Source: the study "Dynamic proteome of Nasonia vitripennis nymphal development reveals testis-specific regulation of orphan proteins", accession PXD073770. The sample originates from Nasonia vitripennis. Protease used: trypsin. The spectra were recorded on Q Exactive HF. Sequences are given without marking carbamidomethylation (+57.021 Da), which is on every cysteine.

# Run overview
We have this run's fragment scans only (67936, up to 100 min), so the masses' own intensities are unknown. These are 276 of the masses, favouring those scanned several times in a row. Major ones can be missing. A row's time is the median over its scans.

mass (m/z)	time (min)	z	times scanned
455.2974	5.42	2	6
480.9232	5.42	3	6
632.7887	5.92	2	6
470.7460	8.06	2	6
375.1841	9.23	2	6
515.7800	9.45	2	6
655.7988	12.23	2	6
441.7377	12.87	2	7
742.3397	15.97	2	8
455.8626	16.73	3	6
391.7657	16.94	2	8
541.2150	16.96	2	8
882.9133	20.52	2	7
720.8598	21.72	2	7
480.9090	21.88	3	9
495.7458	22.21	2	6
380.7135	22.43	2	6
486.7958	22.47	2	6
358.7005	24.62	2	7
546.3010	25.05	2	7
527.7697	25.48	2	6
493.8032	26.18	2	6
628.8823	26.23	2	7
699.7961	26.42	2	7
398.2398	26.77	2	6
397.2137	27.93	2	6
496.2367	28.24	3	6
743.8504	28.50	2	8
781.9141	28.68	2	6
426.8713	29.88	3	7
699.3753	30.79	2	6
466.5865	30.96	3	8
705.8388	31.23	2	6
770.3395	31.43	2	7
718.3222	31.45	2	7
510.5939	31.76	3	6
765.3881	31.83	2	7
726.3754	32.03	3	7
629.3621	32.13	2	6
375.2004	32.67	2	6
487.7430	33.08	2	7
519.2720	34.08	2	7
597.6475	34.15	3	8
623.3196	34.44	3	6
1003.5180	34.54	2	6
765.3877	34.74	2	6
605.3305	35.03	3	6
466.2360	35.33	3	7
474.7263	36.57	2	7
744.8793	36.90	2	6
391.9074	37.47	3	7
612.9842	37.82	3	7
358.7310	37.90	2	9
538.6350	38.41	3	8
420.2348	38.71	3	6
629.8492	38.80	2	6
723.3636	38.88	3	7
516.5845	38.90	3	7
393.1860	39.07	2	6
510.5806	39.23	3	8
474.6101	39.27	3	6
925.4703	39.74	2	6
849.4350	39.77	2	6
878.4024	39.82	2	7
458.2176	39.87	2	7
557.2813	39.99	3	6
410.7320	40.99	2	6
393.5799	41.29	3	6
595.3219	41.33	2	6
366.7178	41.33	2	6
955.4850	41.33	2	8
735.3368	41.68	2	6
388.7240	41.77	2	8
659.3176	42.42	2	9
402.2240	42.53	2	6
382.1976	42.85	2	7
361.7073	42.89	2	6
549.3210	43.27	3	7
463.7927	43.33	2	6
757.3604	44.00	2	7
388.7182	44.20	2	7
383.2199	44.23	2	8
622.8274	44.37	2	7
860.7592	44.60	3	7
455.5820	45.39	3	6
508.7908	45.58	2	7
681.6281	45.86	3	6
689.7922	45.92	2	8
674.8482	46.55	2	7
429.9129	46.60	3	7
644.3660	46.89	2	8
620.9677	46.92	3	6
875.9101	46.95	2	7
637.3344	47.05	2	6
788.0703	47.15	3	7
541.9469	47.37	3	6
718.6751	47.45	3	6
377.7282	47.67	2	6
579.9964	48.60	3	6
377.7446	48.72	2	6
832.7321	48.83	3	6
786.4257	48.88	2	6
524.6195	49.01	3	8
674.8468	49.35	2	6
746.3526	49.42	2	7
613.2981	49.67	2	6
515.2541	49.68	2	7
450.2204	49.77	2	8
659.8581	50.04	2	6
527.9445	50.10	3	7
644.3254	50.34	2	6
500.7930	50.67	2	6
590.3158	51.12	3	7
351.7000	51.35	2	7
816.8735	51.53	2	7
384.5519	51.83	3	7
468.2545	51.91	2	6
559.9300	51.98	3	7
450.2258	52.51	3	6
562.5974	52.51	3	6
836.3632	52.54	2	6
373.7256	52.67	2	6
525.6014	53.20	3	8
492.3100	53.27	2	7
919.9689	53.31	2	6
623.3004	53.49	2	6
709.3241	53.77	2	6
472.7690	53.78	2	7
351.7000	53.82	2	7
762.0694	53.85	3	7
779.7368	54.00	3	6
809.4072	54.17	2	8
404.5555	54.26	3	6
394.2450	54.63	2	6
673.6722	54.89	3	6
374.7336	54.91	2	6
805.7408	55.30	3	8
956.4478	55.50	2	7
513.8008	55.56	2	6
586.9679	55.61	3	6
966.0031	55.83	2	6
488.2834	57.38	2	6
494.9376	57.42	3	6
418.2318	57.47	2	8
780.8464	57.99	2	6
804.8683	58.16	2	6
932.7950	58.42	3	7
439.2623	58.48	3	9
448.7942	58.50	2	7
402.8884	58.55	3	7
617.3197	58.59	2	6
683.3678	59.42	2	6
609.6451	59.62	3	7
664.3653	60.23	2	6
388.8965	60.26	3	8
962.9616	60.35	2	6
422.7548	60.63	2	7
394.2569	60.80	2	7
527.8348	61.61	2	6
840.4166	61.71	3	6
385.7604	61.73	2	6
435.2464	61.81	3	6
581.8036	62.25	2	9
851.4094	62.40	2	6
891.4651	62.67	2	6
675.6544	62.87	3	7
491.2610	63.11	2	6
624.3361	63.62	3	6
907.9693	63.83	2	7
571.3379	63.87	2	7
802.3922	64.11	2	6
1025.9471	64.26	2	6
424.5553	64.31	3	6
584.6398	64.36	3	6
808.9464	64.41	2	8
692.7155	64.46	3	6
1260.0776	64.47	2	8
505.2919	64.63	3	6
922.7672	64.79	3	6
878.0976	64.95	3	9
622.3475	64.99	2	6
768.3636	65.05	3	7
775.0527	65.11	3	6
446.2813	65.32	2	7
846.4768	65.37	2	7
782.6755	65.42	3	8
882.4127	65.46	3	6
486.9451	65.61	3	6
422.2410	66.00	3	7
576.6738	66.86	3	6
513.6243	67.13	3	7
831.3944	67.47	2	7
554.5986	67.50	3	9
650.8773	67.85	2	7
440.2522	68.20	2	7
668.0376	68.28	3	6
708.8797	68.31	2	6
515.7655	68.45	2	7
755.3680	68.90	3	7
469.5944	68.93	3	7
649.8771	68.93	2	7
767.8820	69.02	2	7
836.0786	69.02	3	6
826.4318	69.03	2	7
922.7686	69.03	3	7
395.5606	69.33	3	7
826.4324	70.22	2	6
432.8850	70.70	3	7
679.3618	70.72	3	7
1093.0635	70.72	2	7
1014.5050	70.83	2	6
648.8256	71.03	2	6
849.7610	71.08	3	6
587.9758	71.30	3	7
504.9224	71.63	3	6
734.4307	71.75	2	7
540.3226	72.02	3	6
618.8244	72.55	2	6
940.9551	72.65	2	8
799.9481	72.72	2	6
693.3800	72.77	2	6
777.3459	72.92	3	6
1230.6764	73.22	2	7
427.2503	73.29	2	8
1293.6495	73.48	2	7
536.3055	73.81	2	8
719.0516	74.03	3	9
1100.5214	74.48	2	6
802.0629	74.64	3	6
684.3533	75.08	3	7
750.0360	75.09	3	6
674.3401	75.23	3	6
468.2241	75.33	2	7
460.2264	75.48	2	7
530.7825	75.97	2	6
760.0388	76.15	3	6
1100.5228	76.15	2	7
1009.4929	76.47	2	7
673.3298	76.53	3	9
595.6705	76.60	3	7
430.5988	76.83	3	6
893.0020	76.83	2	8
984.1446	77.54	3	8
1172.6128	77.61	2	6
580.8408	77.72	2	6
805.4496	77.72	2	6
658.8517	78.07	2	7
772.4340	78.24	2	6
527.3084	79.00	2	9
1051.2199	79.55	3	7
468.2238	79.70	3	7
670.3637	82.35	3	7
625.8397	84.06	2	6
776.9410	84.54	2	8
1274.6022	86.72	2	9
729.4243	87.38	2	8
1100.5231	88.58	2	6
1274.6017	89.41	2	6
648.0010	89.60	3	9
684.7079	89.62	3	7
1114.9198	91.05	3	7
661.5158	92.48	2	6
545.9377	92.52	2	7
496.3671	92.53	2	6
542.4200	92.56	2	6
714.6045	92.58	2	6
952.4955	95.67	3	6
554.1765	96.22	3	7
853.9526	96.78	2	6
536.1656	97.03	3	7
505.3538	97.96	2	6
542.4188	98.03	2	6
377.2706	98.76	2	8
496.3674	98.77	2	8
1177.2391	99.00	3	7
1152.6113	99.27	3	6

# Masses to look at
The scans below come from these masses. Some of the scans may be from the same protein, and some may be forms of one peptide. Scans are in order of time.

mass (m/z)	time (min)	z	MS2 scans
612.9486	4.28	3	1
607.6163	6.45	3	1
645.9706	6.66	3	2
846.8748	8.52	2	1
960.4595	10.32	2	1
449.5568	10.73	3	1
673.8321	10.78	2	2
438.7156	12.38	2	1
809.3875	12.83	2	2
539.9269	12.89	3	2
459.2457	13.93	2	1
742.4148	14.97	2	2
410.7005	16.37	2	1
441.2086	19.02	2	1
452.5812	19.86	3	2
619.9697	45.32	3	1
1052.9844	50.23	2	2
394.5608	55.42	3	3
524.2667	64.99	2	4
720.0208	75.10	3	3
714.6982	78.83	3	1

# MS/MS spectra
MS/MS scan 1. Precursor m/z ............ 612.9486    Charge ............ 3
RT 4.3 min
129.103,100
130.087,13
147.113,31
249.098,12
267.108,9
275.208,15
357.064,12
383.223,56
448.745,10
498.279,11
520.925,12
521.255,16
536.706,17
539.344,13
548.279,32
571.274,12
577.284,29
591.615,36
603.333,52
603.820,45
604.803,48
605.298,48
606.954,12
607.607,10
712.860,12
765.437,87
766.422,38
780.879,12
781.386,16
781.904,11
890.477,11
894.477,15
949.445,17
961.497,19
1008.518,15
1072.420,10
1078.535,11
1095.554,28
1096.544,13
Peak labels: 147.113 y1, 539.344 y4, 765.437 y6, 383.223 y6++, 894.477 y7, 1008.518 y8, 780.879 y13++, 520.925 y13+++, 1072.420 b9, 536.706 b9++, 129.103 y1-H2O, 130.087 y1-NH3, 591.615 p-CH4SO+++, 606.954 p-H2O+++, 521.255 y13+++ iso1, 781.386 y13++ iso1
Best hit: M(+15.99)EHDDGKNEPEHVRK (90%)

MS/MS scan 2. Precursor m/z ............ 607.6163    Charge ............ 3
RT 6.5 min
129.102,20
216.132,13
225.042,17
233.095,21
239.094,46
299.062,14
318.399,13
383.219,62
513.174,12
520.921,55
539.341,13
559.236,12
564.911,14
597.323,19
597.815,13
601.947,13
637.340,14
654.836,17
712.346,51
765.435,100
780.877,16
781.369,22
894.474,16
Against scan 1, the neutral mass is about 16.00 Da lighter. Recurring here: that scan's y4, y6, y6++, y7, y13++ and y13+++.
Peak labels: 539.341 y4, 765.435 y6, 383.219 y6++, 894.474 y7, 597.323 y10++, 654.836 y11++, 712.346 y12++, 780.877 y13++, 520.921 y13+++, 513.174 b4, 129.102 y1-H2O, 233.095 a2, 601.947 p-NH3+++
Best hit: MEHDDGKNEPEHVRK (99%)

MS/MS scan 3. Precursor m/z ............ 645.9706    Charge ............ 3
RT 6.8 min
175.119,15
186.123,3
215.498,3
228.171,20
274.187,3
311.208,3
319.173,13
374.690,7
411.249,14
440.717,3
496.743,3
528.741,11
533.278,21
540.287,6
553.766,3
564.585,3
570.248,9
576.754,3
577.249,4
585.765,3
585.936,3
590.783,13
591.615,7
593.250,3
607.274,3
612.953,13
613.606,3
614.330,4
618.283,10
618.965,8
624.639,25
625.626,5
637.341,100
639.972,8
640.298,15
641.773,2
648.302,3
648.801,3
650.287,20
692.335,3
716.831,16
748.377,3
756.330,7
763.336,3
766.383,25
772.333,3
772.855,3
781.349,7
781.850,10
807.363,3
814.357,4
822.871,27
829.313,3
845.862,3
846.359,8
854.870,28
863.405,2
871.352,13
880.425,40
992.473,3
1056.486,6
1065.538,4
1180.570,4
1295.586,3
Peak labels: 175.119 y1, 274.187 y2, 411.249 y3, 540.287 y4, 637.341 y5, 319.173 y5++, 766.383 y6, 880.425 y7, 440.717 y7++, 1065.538 y9, 533.278 y9++, 1180.570 y10, 590.783 y10++, 1295.586 y11, 648.302 y11++, 716.831 y12++, 781.349 y13++, 854.870 y14++, 570.248 y14+++, 228.171 b2, 756.330 b6, 871.352 b7, 1056.486 b9, 528.741 b9++, 585.765 b10++, 650.287 b11++, 763.336 b13++, 748.377 y6-H2O, 374.690 y6-H2O++, 863.405 y7-NH3, 822.871 y14-CH4SO++, 845.862 y14-H2O++, 846.359 y14-NH3++, 311.208 b3-CH4SO, 692.335 b6-CH4SO, 807.363 b7-CH4SO, 992.473 b9-CH4SO, 576.754 b10-H2O++, 577.249 b10-NH3++, 641.773 b11-NH3++, 624.639 p-CH4SO+++, 639.972 p-H2O+++, 640.298 p-NH3+++, 186.123 int(GK), 648.801 y11++ iso1, 781.850 y13++ iso1
Best hit: VKM(+15.99)EHDDGKNEPEHVR (99%)

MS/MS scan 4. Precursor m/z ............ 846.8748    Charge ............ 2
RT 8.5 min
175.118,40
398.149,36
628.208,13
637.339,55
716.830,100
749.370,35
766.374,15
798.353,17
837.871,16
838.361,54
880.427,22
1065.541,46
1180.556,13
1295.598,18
Compared with scan 2, the neutral mass is about 128.09 Da lighter. Shifted by that mass, divided by the ion's charge: that scan's y6 to 637.339 (y5 here), y7 to 766.374 (y6 here), y13++ to 716.830 (y12++ here).
Peak labels: 175.118 y1, 637.339 y5, 766.374 y6, 880.427 y7, 1065.541 y9, 1180.556 y10, 1295.598 y11, 716.830 y12++, 398.149 b3, 628.208 b5, 837.871 p-H2O++, 838.361 p-NH3++
Best hit: MEHDDGKNEPEHVR (99%)

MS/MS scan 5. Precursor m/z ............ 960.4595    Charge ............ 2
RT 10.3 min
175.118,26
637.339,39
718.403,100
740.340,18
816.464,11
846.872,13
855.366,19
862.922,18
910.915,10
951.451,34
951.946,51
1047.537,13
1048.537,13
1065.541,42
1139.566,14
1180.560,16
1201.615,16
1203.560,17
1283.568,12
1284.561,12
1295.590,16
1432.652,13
Compared with scan 3, the neutral mass is about 15.99 Da lighter. Recurring here: scan 3's y1, y5, y9, y10 and y11. Moved by the same mass, divided by the ion's charge: scan 3's b6 to 740.340, b7 to 855.366, y14++ to 846.872.
Peak labels: 175.118 y1, 637.339 y5, 1065.541 y9, 1180.560 y10, 1295.590 y11, 1432.652 y12, 846.872 y14++, 910.915 y15++, 740.340 b6, 855.366 b7, 1283.568 b11, 1047.537 y9-H2O, 951.451 p-H2O++, 951.946 p-NH3++, 1048.537 y9-H2O iso1, 1284.561 b11 iso1
Best hit: VKMEHDDGKNEPEHVR (99%)

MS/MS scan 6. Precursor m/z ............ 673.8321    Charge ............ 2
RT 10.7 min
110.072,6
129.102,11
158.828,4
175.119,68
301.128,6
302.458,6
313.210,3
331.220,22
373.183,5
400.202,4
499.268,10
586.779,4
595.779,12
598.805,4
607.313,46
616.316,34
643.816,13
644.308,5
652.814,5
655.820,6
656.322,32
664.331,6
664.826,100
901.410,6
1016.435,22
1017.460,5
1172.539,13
Peak labels: 175.119 y1, 331.220 y2, 616.316 y10++, 373.183 b3, 901.410 b8, 1016.435 b9, 1172.539 b10, 586.779 b10++, 313.210 y2-H2O, 607.313 y10-H2O++, 664.826 p-H2O++
Best hit: DTRPGPYNDRR (98%)

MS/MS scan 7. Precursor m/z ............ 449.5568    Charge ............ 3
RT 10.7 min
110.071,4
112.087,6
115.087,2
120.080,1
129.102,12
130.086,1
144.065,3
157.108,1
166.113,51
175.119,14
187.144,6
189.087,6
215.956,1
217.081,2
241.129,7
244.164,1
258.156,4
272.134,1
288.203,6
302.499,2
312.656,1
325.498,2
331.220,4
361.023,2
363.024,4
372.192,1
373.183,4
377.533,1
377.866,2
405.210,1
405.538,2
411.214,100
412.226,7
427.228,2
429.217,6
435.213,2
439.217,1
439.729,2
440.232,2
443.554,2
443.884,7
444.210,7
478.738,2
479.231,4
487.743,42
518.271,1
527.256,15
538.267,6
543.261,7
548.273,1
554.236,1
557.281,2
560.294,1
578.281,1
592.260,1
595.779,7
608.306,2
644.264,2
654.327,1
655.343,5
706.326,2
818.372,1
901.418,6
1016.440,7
The same neutral mass as scan 6, at another charge and at about the same time. Recurring here: that scan's b3, b8, b9, y1 and y2.
Peak labels: 175.119 y1, 331.220 y2, 166.113 y2++, 560.294 y4, 439.217 y7++, 487.743 y8++, 325.498 y8+++, 377.533 y9+++, 411.214 y10+++, 217.081 b2, 373.183 b3, 527.256 b5, 312.656 b6++, 901.418 b8, 1016.440 b9, 157.108 y1-H2O, 429.217 y3-NH3, 543.261 y4-NH3, 272.134 y4-NH3++, 706.326 y5-NH3, 478.738 y8-H2O++, 479.231 y8-NH3++, 557.281 y9-NH3++, 189.087 a2, 443.554 p-H2O+++, 443.884 p-NH3+++, 258.156 int(TR), 412.226 int(TRPG), 644.264 int(PGPYND), 112.087 immonium R-NH3, 377.866 y9+++ iso1
Best hit: DTRPGPYNDRR (99%)

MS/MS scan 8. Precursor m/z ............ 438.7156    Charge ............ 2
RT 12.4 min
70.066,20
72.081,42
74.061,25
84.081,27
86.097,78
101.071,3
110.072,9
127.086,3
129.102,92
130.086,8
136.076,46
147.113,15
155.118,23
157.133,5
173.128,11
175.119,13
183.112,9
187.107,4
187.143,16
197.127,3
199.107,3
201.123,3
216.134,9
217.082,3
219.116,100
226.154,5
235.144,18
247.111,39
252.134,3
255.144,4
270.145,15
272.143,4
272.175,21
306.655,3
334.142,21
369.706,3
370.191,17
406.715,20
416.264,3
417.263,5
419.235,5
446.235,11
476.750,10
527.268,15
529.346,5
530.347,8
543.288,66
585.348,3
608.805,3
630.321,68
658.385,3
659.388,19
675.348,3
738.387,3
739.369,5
Peak labels: 175.119 y1, 272.175 y2, 446.235 y4, 543.288 y5, 630.321 y6, 247.111 b2, 334.142 b3, 255.144 y2-NH3, 306.655 y6-H2O++, 183.112 b2-CH4SO, 270.145 b3-CH4SO, 219.116 a2, 406.715 p-CH4SO++, 187.107 int(VS), 70.066 immonium P, 72.081 immonium V
Best hit: M(+15.99)VSPSSPR (99%)

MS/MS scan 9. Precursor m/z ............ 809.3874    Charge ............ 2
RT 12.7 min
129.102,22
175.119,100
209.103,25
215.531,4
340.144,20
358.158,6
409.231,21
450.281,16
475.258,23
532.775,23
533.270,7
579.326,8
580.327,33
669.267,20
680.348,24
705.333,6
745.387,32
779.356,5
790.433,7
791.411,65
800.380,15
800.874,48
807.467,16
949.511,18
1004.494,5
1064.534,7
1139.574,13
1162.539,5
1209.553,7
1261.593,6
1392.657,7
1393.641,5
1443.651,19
Peak labels: 175.119 y1, 409.231 y3, 949.511 y8, 475.258 y8++, 1064.534 y9, 532.775 y9++, 705.333 y12++, 209.103 b2, 340.144 b3, 669.267 b6, 1209.553 b11, 1443.651 b13, 1162.539 y10-NH3, 1261.593 y11-NH3, 1392.657 y12-NH3, 800.380 p-H2O++, 800.874 p-NH3++
Best hit: AHMVDDAQNARPHR (90%)

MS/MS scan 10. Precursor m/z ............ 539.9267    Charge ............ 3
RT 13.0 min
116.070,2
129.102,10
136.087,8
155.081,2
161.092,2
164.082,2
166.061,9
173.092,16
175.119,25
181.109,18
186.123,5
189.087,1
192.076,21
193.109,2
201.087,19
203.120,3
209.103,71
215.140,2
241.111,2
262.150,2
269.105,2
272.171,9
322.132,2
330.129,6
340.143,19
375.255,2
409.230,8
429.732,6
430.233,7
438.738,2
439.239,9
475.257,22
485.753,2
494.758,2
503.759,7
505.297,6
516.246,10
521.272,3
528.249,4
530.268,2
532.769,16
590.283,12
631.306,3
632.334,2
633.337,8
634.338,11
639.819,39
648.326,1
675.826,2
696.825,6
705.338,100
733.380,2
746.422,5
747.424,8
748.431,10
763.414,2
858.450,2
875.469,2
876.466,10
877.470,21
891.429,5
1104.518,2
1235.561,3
Same neutral mass as scan 9, in a different charge state and at about the same time. Recurring here: scan 9's b2, b3, y1, y3, y8++, y9++ and y12++.
Peak labels: 175.119 y1, 409.230 y3, 475.257 y8++, 532.769 y9++, 590.283 y10++, 639.819 y11++, 705.338 y12++, 516.246 y13+++, 209.103 b2, 340.143 b3, 733.380 y6-NH3, 631.306 y11-NH3++, 696.825 y12-NH3++, 322.132 b3-H2O, 181.109 a2, 241.111 int(HM-CO), 269.105 int(HM), 330.129 int(VDD), 439.239 int(NARP)
Best hit: AHMVDDAQNARPHR (99%)

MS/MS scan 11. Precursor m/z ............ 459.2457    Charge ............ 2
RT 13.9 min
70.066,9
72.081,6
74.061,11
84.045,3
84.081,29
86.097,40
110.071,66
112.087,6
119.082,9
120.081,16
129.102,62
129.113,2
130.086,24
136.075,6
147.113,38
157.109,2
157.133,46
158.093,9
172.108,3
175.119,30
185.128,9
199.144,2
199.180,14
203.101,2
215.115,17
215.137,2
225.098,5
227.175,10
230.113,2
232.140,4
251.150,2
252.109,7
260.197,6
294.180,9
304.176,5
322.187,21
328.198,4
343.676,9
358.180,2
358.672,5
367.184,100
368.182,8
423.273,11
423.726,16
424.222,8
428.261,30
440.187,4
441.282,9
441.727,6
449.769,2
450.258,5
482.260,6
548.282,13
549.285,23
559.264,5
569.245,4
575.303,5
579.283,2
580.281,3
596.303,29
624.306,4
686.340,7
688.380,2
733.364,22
Peak labels: 147.113 y1, 294.180 y2, 482.260 y4, 596.303 y5, 733.364 y6, 367.184 y6++, 423.726 y7++, 185.128 b2, 322.187 b3, 624.306 b6, 129.102 y1-H2O, 130.086 y1-NH3, 358.180 y6-H2O++, 358.672 y6-NH3++, 304.176 b3-H2O, 157.133 a2, 251.150 int(LH), 252.109 int(HN), 440.187 int(HNTS), 74.061 immonium T, 84.081 immonium K-NH3, 86.097 immonium L/I, 110.071 immonium H, 120.081 immonium F
Best hit: ALHNTSFK (99%)

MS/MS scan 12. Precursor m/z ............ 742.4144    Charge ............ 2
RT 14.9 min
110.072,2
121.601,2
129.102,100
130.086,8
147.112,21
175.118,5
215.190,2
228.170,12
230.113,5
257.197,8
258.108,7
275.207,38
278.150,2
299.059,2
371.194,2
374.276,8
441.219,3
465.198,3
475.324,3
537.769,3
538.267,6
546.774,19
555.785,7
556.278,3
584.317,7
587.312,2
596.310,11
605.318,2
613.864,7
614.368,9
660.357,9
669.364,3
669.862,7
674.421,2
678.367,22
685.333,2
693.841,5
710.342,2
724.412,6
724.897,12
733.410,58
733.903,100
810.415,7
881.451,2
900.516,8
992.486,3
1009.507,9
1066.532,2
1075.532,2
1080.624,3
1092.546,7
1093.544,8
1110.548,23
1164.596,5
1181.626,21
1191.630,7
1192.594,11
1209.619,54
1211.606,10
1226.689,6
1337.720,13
Peak labels: 147.112 y1, 275.207 y2, 374.276 y3, 475.324 y4, 674.421 y7, 900.516 y9, 613.864 y12++, 258.108 b2, 371.194 b3, 584.317 b5, 810.415 b7, 881.451 b8, 1009.507 b10, 1110.548 b11, 555.785 b11++, 1209.619 b12, 605.318 b12++, 1337.720 b13, 669.364 b13++, 129.102 y1-H2O, 130.086 y1-NH3, 257.197 y2-H2O, 992.486 b10-NH3, 1092.546 b11-H2O, 1093.544 b11-NH3, 546.774 b11-H2O++, 1191.630 b12-H2O, 1192.594 b12-NH3, 596.310 b12-H2O++, 660.357 b13-H2O++, 230.113 a2, 1181.626 a12, 733.410 p-H2O++, 733.903 p-NH3++, 228.170 int(VK), 614.368 y12++ iso1
Best hit: QEIGRPEAGATVKK (99%)

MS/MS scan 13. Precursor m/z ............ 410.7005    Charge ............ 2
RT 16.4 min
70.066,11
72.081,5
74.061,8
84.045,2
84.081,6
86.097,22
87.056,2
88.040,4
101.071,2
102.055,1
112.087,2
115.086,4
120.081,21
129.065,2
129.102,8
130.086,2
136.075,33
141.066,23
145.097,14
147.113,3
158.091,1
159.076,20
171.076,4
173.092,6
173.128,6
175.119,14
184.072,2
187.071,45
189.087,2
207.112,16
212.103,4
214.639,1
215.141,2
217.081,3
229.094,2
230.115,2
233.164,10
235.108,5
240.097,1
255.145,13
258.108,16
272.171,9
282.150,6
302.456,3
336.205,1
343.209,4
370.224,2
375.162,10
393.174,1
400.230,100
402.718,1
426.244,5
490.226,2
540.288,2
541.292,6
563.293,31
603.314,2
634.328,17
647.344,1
Peak labels: 175.119 y1, 272.171 y2, 343.209 y3, 400.230 y4, 563.293 y5, 282.150 y5++, 634.328 y6, 187.071 b2, 258.108 b3, 158.091 y1-NH3, 255.145 y2-NH3, 240.097 b3-H2O, 159.076 a2, 230.115 a3, 101.071 int(GA-CO), 129.065 int(GA), 207.112 int(AY-CO), 235.108 int(AY), 70.066 immonium P, 88.040 immonium D, 112.087 immonium R-NH3, 136.075 immonium Y
Best hit: ADAYGAPR (99%)

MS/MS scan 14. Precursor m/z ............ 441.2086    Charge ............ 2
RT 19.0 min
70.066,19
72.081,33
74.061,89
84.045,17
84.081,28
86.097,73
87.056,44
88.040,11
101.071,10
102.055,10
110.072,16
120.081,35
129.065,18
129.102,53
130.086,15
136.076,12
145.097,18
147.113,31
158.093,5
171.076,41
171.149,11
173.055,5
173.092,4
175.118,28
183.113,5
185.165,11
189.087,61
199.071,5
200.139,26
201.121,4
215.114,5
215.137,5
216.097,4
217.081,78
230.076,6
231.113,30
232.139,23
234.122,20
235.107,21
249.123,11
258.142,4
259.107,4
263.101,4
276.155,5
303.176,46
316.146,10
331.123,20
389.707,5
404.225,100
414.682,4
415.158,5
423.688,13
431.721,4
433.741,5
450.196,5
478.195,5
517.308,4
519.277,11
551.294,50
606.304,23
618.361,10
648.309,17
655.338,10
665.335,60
Peak labels: 175.118 y1, 232.139 y2, 303.176 y3, 404.225 y4, 551.294 y5, 276.155 y5++, 665.335 y6, 217.081 b2, 331.123 b3, 478.195 b4, 158.093 y1-NH3, 215.114 y2-NH3, 648.309 y6-NH3, 199.071 b2-H2O, 74.061 a1, 189.087 a2, 450.196 a4, 101.071 int(AG-CO), 129.065 int(AG), 145.097 int(TA-CO), 173.092 int(TA), 230.076 int(DN), 231.113 int(FT-H2O), 249.123 int(FT), 87.056 immonium N, 88.040 immonium D, 120.081 immonium F
Best hit: TDNFTAGR (99%)

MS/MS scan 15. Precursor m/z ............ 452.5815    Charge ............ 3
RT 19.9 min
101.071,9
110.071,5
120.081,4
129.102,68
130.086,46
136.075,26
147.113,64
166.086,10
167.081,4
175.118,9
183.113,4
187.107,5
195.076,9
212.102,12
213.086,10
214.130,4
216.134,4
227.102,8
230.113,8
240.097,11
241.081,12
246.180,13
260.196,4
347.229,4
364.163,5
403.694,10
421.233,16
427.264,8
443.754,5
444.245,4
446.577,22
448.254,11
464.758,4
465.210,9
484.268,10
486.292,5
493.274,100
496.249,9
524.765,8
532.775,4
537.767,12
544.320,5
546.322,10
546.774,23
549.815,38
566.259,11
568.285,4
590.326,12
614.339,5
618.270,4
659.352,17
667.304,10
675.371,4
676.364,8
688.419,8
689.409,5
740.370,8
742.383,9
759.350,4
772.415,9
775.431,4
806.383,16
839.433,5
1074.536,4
Relative to scan 12, this peptide measures about 128.09 Da lighter. The peaks in common include that scan's y1. Moved by the same mass, divided by the ion's charge: scan 12's y3 to 246.180 (y2 here), y4 to 347.229 (y3 here), y7 to 546.322 (y6 here), y9 to 772.415 (y8 here), y12++ to 549.815 (y11++ here).
Peak labels: 147.113 y1, 246.180 y2, 347.229 y3, 546.322 y6, 675.371 y7, 772.415 y8, 464.758 y9++, 493.274 y10++, 549.815 y11++, 614.339 y12++, 129.102 y1-H2O, 130.086 y1-NH3, 484.268 y10-H2O++, 240.097 b2-H2O, 241.081 b2-NH3, 496.249 b10-H2O++, 546.774 b11-H2O++, 101.071 a1, 230.113 a2, 446.577 p-H2O+++, 214.130 int(GR), 227.102 int(PE)
Best hit: QEIGRPEAGATVK (99%)
Likely interfering peptide: VM(+15.99)DHFIK, charge 2, m/z 453.23; its peaks: 260.196 y2, 544.320 y4, 659.352 y5, 759.350 b6, 806.383 y6

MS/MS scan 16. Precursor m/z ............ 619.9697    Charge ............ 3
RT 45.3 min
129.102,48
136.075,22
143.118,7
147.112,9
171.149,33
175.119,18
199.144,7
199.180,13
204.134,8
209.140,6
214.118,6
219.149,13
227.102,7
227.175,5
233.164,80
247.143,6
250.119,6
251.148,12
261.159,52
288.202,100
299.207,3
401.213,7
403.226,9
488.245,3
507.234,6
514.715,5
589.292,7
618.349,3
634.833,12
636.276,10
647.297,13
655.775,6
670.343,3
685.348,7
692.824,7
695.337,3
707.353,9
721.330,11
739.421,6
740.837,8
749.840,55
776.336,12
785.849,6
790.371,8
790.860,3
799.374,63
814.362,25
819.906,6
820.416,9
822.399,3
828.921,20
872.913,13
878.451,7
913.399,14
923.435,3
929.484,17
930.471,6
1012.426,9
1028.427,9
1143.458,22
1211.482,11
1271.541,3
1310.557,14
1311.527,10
Peak labels: 175.119 y1, 288.202 y2, 403.226 y3, 647.297 y5, 776.336 y6, 913.399 y7, 1028.427 y8, 514.715 y8++, 1143.458 y9, 1271.541 y10, 636.276 y10++, 692.824 y11++, 721.330 y12++, 749.840 y13++, 799.374 y14++, 872.913 y15++, 261.159 b2, 785.849 b14++, 740.837 y13-H2O++, 790.371 y14-H2O++, 790.860 y14-NH3++, 233.164 a2, 214.118 int(VGG), 219.149 int(FV-CO), 247.143 int(FV), 299.207 int(GLK)
Best hit: LFVGGLKDDHEEDDLR (99%)

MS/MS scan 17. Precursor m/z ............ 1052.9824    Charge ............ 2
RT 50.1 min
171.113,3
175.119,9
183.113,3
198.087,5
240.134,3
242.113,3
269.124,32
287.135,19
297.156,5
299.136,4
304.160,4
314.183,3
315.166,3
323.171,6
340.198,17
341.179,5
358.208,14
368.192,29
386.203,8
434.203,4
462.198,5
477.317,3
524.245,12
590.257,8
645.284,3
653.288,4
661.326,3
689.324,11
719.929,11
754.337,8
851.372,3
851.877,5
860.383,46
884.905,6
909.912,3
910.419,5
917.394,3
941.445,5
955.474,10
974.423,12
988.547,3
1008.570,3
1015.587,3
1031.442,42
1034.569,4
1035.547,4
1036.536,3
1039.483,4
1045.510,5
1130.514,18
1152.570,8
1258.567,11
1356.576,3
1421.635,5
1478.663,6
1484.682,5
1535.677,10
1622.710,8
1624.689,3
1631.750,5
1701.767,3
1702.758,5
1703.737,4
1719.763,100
Peak labels: 175.119 y1, 304.160 y2, 524.245 y4, 653.288 y5, 754.337 y6, 917.394 y7, 974.423 y8, 1031.442 y9, 1130.514 y10, 1258.567 y11, 1421.635 y12, 1478.663 y13, 1535.677 y14, 1622.710 y15, 1719.763 y16, 860.383 y16++, 909.912 y17++, 287.135 b4, 386.203 b5, 851.372 y16-H2O++, 851.877 y16-NH3++, 269.124 b4-H2O, 368.192 b5-H2O, 358.208 a5, 242.113 int(PSG), 299.136 int(PSGG), 315.166 int(GGTV), 341.179 int(VPSG), 462.198 int(PSGGY), 590.257 int(PSGGYQ), 910.419 y17++ iso1
Best hit: AGGTVPSGGYQVGGYTEGYER (99%)

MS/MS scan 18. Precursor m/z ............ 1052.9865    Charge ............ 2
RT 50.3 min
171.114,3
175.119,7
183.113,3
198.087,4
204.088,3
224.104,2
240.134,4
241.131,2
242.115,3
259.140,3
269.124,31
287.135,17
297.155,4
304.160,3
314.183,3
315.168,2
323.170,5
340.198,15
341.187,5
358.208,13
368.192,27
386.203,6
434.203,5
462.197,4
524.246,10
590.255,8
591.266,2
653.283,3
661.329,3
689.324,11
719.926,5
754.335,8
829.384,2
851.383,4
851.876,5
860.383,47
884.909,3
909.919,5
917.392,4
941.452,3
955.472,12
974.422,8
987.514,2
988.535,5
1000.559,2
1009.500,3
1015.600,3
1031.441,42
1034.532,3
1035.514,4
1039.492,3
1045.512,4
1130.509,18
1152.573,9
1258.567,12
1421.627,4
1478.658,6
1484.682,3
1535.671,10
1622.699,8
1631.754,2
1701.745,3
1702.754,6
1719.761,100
The same precursor as scan 17 and at about the same time. Shared peaks include scan 17's y11, y12, y13, y14, y15, y16, y16++ and y17++.
Peak labels: 175.119 y1, 304.160 y2, 524.246 y4, 653.283 y5, 754.335 y6, 917.392 y7, 974.422 y8, 1031.441 y9, 1130.509 y10, 1258.567 y11, 1421.627 y12, 1478.658 y13, 1535.671 y14, 1622.699 y15, 1719.761 y16, 860.383 y16++, 909.919 y17++, 287.135 b4, 386.203 b5, 1701.745 y16-H2O, 1702.754 y16-NH3, 851.383 y16-H2O++, 851.876 y16-NH3++, 269.124 b4-H2O, 368.192 b5-H2O, 829.384 b10-H2O, 259.140 a4, 358.208 a5, 224.104 int(PSG-H2O), 242.115 int(PSG), 315.168 int(GGTV), 462.197 int(PSGGY), 590.255 int(PSGGYQ)
Best hit: AGGTVPSGGYQVGGYTEGYER (99%)

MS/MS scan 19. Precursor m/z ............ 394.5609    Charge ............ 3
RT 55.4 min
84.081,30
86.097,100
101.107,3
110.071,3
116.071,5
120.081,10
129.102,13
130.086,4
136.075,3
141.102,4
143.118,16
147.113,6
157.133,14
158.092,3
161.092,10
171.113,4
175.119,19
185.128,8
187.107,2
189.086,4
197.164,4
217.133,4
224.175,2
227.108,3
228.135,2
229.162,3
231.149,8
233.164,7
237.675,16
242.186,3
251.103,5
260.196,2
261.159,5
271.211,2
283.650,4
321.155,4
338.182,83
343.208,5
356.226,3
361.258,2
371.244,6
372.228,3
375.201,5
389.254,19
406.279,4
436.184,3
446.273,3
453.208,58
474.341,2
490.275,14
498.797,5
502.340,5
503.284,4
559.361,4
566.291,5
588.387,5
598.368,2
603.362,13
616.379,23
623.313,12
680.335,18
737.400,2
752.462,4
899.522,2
Peak labels: 175.119 y1, 338.182 y2, 453.208 y3, 227.108 y3++, 566.291 y4, 283.650 y4++, 623.313 y5, 680.335 y6, 242.186 b2, 389.254 b3, 502.340 b4, 559.361 b5, 616.379 b6, 158.092 y1-NH3, 321.155 y2-NH3, 436.184 y3-NH3, 224.175 b2-H2O, 371.244 b3-H2O, 372.228 b3-NH3, 598.368 b6-H2O, 101.107 a1, 361.258 a3, 474.341 a4, 588.387 a6, 143.118 int(IG-CO), 171.113 int(IG), 228.135 int(IGG), 233.164 int(LF-CO), 261.159 int(LF), 375.201 int(FIGG), 84.081 immonium K-NH3, 86.097 immonium L/I, 120.081 immonium F, 136.075 immonium Y
Best hit: KLFIGGLDYR (99%)

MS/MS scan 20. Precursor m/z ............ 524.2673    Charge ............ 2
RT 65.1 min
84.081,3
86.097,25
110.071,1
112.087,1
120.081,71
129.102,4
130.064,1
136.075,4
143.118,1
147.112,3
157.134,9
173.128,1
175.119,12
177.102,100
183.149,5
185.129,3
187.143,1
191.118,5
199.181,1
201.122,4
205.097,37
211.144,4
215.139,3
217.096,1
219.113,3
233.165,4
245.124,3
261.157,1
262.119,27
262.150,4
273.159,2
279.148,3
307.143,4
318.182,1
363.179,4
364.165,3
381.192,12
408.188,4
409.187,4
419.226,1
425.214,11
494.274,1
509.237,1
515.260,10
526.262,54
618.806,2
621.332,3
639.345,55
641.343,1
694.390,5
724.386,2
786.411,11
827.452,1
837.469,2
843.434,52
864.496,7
Peak labels: 175.119 y1, 262.150 y2, 425.214 y3, 526.262 y4, 639.345 y5, 786.411 y6, 843.434 y7, 205.097 b2, 262.119 b3, 409.187 b4, 245.124 y2-NH3, 408.188 y3-NH3, 509.237 y4-NH3, 621.332 y5-H2O, 177.102 a2, 381.192 a4, 515.260 p-H2O++, 187.143 int(IT-CO), 215.139 int(IT), 233.165 int(FI-CO), 261.157 int(FI), 318.182 int(GFI), 419.226 int(GFIT), 86.097 immonium L/I, 112.087 immonium R-NH3, 120.081 immonium F, 136.075 immonium Y
Best hit: GFGFITYSR (99%)

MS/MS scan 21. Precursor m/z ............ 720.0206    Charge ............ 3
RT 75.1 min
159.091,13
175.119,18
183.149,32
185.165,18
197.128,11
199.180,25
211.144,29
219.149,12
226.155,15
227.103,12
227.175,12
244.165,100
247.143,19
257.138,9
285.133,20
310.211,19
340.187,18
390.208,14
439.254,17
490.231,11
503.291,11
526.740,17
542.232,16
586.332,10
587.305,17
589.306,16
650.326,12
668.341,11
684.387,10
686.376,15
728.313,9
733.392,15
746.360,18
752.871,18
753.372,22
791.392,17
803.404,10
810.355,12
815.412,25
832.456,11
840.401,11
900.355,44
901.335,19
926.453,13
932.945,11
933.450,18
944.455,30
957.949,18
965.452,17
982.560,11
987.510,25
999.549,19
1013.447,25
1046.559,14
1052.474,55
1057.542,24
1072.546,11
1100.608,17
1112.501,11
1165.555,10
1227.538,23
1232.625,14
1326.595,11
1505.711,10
Peak labels: 244.165 y2, 733.392 y6, 832.456 y7, 1046.559 y9, 285.133 b2, 542.232 b4, 728.313 b5, 900.355 b7, 1013.447 b8, 1112.501 b9, 1227.538 b10, 1326.595 b11, 957.949 b16++, 226.155 y2-H2O, 257.138 a2, 490.231 int(VM(+15.99)KD), 159.091 immonium W
Best hit: HFEQWGDIVDVVVM(+15.99)KDPK (90%)
Likely interfering peptide: IVPIVEPEILPDGDHDLQR, charge 3, m/z 719.05; its peaks: 175.119 y1, 310.211 b3, 668.341 y5, 1052.474 y9, 1165.555 y10

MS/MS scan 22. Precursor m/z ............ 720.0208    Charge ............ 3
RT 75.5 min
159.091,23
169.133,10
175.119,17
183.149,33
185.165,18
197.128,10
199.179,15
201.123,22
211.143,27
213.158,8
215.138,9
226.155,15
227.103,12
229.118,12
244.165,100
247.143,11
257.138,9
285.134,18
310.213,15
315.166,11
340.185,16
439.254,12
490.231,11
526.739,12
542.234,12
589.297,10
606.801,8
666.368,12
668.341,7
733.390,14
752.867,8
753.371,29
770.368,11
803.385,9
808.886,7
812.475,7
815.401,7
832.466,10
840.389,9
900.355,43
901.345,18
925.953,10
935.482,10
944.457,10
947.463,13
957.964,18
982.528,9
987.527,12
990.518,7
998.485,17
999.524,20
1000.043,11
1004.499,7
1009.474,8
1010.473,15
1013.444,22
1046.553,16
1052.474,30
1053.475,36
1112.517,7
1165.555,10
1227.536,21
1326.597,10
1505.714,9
Same precursor as scan 21 and at about the same time. The peaks in common include that scan's b9, b10, b11, b16++, y2, y6, y7 and y9.
Peak labels: 244.165 y2, 733.390 y6, 832.466 y7, 1046.553 y9, 285.134 b2, 542.234 b4, 900.355 b7, 1013.444 b8, 1112.517 b9, 1227.536 b10, 1326.597 b11, 957.964 b16++, 226.155 y2-H2O, 257.138 a2, 490.231 int(VM(+15.99)KD), 159.091 immonium W
Best hit: HFEQWGDIVDVVVM(+15.99)KDPK (90%)
Likely interfering peptide: IVPIVEPEILPDGDHDLQR, charge 3, m/z 719.05; its peaks: 175.119 y1, 213.158 b2, 310.213 b3, 668.341 y5, 840.389 y7, 1052.474 y9, 1165.555 y10

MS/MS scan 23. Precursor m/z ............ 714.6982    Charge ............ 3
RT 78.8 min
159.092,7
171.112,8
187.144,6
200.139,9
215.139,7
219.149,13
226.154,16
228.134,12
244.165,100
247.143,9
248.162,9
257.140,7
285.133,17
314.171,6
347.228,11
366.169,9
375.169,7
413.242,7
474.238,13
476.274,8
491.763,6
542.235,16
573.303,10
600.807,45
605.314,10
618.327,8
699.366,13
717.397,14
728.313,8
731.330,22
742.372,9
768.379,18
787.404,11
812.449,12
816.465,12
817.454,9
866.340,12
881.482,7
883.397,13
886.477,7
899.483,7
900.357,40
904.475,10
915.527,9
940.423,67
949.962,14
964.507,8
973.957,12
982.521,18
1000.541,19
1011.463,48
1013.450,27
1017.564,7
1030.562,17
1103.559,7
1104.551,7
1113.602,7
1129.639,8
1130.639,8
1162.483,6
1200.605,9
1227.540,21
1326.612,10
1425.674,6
Against scan 21, the neutral mass is about 15.97 Da lighter. Shared peaks include scan 21's b2, b4, b5, b7, b8, b10, b11 and y2. Moved by the same mass, divided by the ion's charge: scan 21's b16++ to 949.962.
Peak labels: 244.165 y2, 618.327 y5, 717.397 y6, 816.465 y7, 915.527 y8, 1030.562 y9, 1129.639 y10, 285.133 b2, 542.235 b4, 728.313 b5, 900.357 b7, 1013.450 b8, 1227.540 b10, 1326.612 b11, 1425.674 b12, 949.962 b16++, 226.154 y2-H2O, 699.366 y13-NH3++, 257.140 a2, 314.171 int(VDV), 375.169 int(MKD), 413.242 int(VDVV), 474.238 int(VMKD), 159.092 immonium W, 1130.639 y10 iso1
Best hit: HFEQWGDIVDVVVMKDPK (90%)

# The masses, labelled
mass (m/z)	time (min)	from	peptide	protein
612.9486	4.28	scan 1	M(+15.99)EHDDGKNEPEHVRK	RRM domain-containing protein (A0A7M7PZM6)
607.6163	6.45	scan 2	MEHDDGKNEPEHVRK	RRM domain-containing protein (A0A7M7PZM6)
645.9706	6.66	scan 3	VKM(+15.99)EHDDGKNEPEHVR	RRM domain-containing protein (A0A7M7PZM6)
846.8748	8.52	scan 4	MEHDDGKNEPEHVR	RRM domain-containing protein (A0A7M7PZM6)
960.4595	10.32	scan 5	VKMEHDDGKNEPEHVR	RRM domain-containing protein (A0A7M7PZM6)
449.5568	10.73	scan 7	DTRPGPYNDRR	RRM domain-containing protein (A0A7M7QR68)
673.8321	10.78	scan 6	DTRPGPYNDRR	RRM domain-containing protein (A0A7M7QR68)
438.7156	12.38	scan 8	M(+15.99)VSPSSPR	RRM domain-containing protein (A0A7M7QR68)
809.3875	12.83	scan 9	AHMVDDAQNARPHR	RRM domain-containing protein (A0A7M7PZM6)
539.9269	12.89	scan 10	AHMVDDAQNARPHR	RRM domain-containing protein (A0A7M7PZM6)
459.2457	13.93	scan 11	ALHNTSFK	RRM domain-containing protein (A0A7M7QR68)
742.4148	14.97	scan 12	QEIGRPEAGATVKK	RRM domain-containing protein (A0A7M7PZM6)
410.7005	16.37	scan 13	ADAYGAPR	RRM domain-containing protein (A0A7M7QR68)
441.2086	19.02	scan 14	TDNFTAGR	RRM domain-containing protein (A0A7M7QR68)
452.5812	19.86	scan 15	QEIGRPEAGATVK	RRM domain-containing protein (A0A7M7PZM6)
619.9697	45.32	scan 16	LFVGGLKDDHEEDDLR	RRM domain-containing protein (A0A7M7PZM6)
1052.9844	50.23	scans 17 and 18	AGGTVPSGGYQVGGYTEGYER	RRM domain-containing protein (A0A7M7QR68)
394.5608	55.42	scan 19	KLFIGGLDYR	RRM domain-containing protein (A0A7M7PZM6)
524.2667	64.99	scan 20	GFGFITYSR	RRM domain-containing protein (A0A7M7PZM6)
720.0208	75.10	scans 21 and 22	HFEQWGDIVDVVVM(+15.99)KDPK	RRM domain-containing protein (A0A7M7PZM6)
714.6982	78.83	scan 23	HFEQWGDIVDVVVMKDPK	RRM domain-containing protein (A0A7M7PZM6)

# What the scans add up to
- Scans 1, 2, 3, 4, 5, 9, 10, 12, 15, 16, 19, 20, 21, 22 and 23: 10 peptides of RRM domain-containing protein (100123675, A0A7M7PZM6). These scans cover residues 2-27, 36-53, 59-81 and 96-125 of its 371 residues.
- Scans 6, 7, 8, 11, 13, 14, 17 and 18: 6 peptides of RRM domain-containing protein (A0A7M7QR68). These scans cover residues 6-13, 67-74, 111-121, 263-278 and 340-360 of its 384 residues.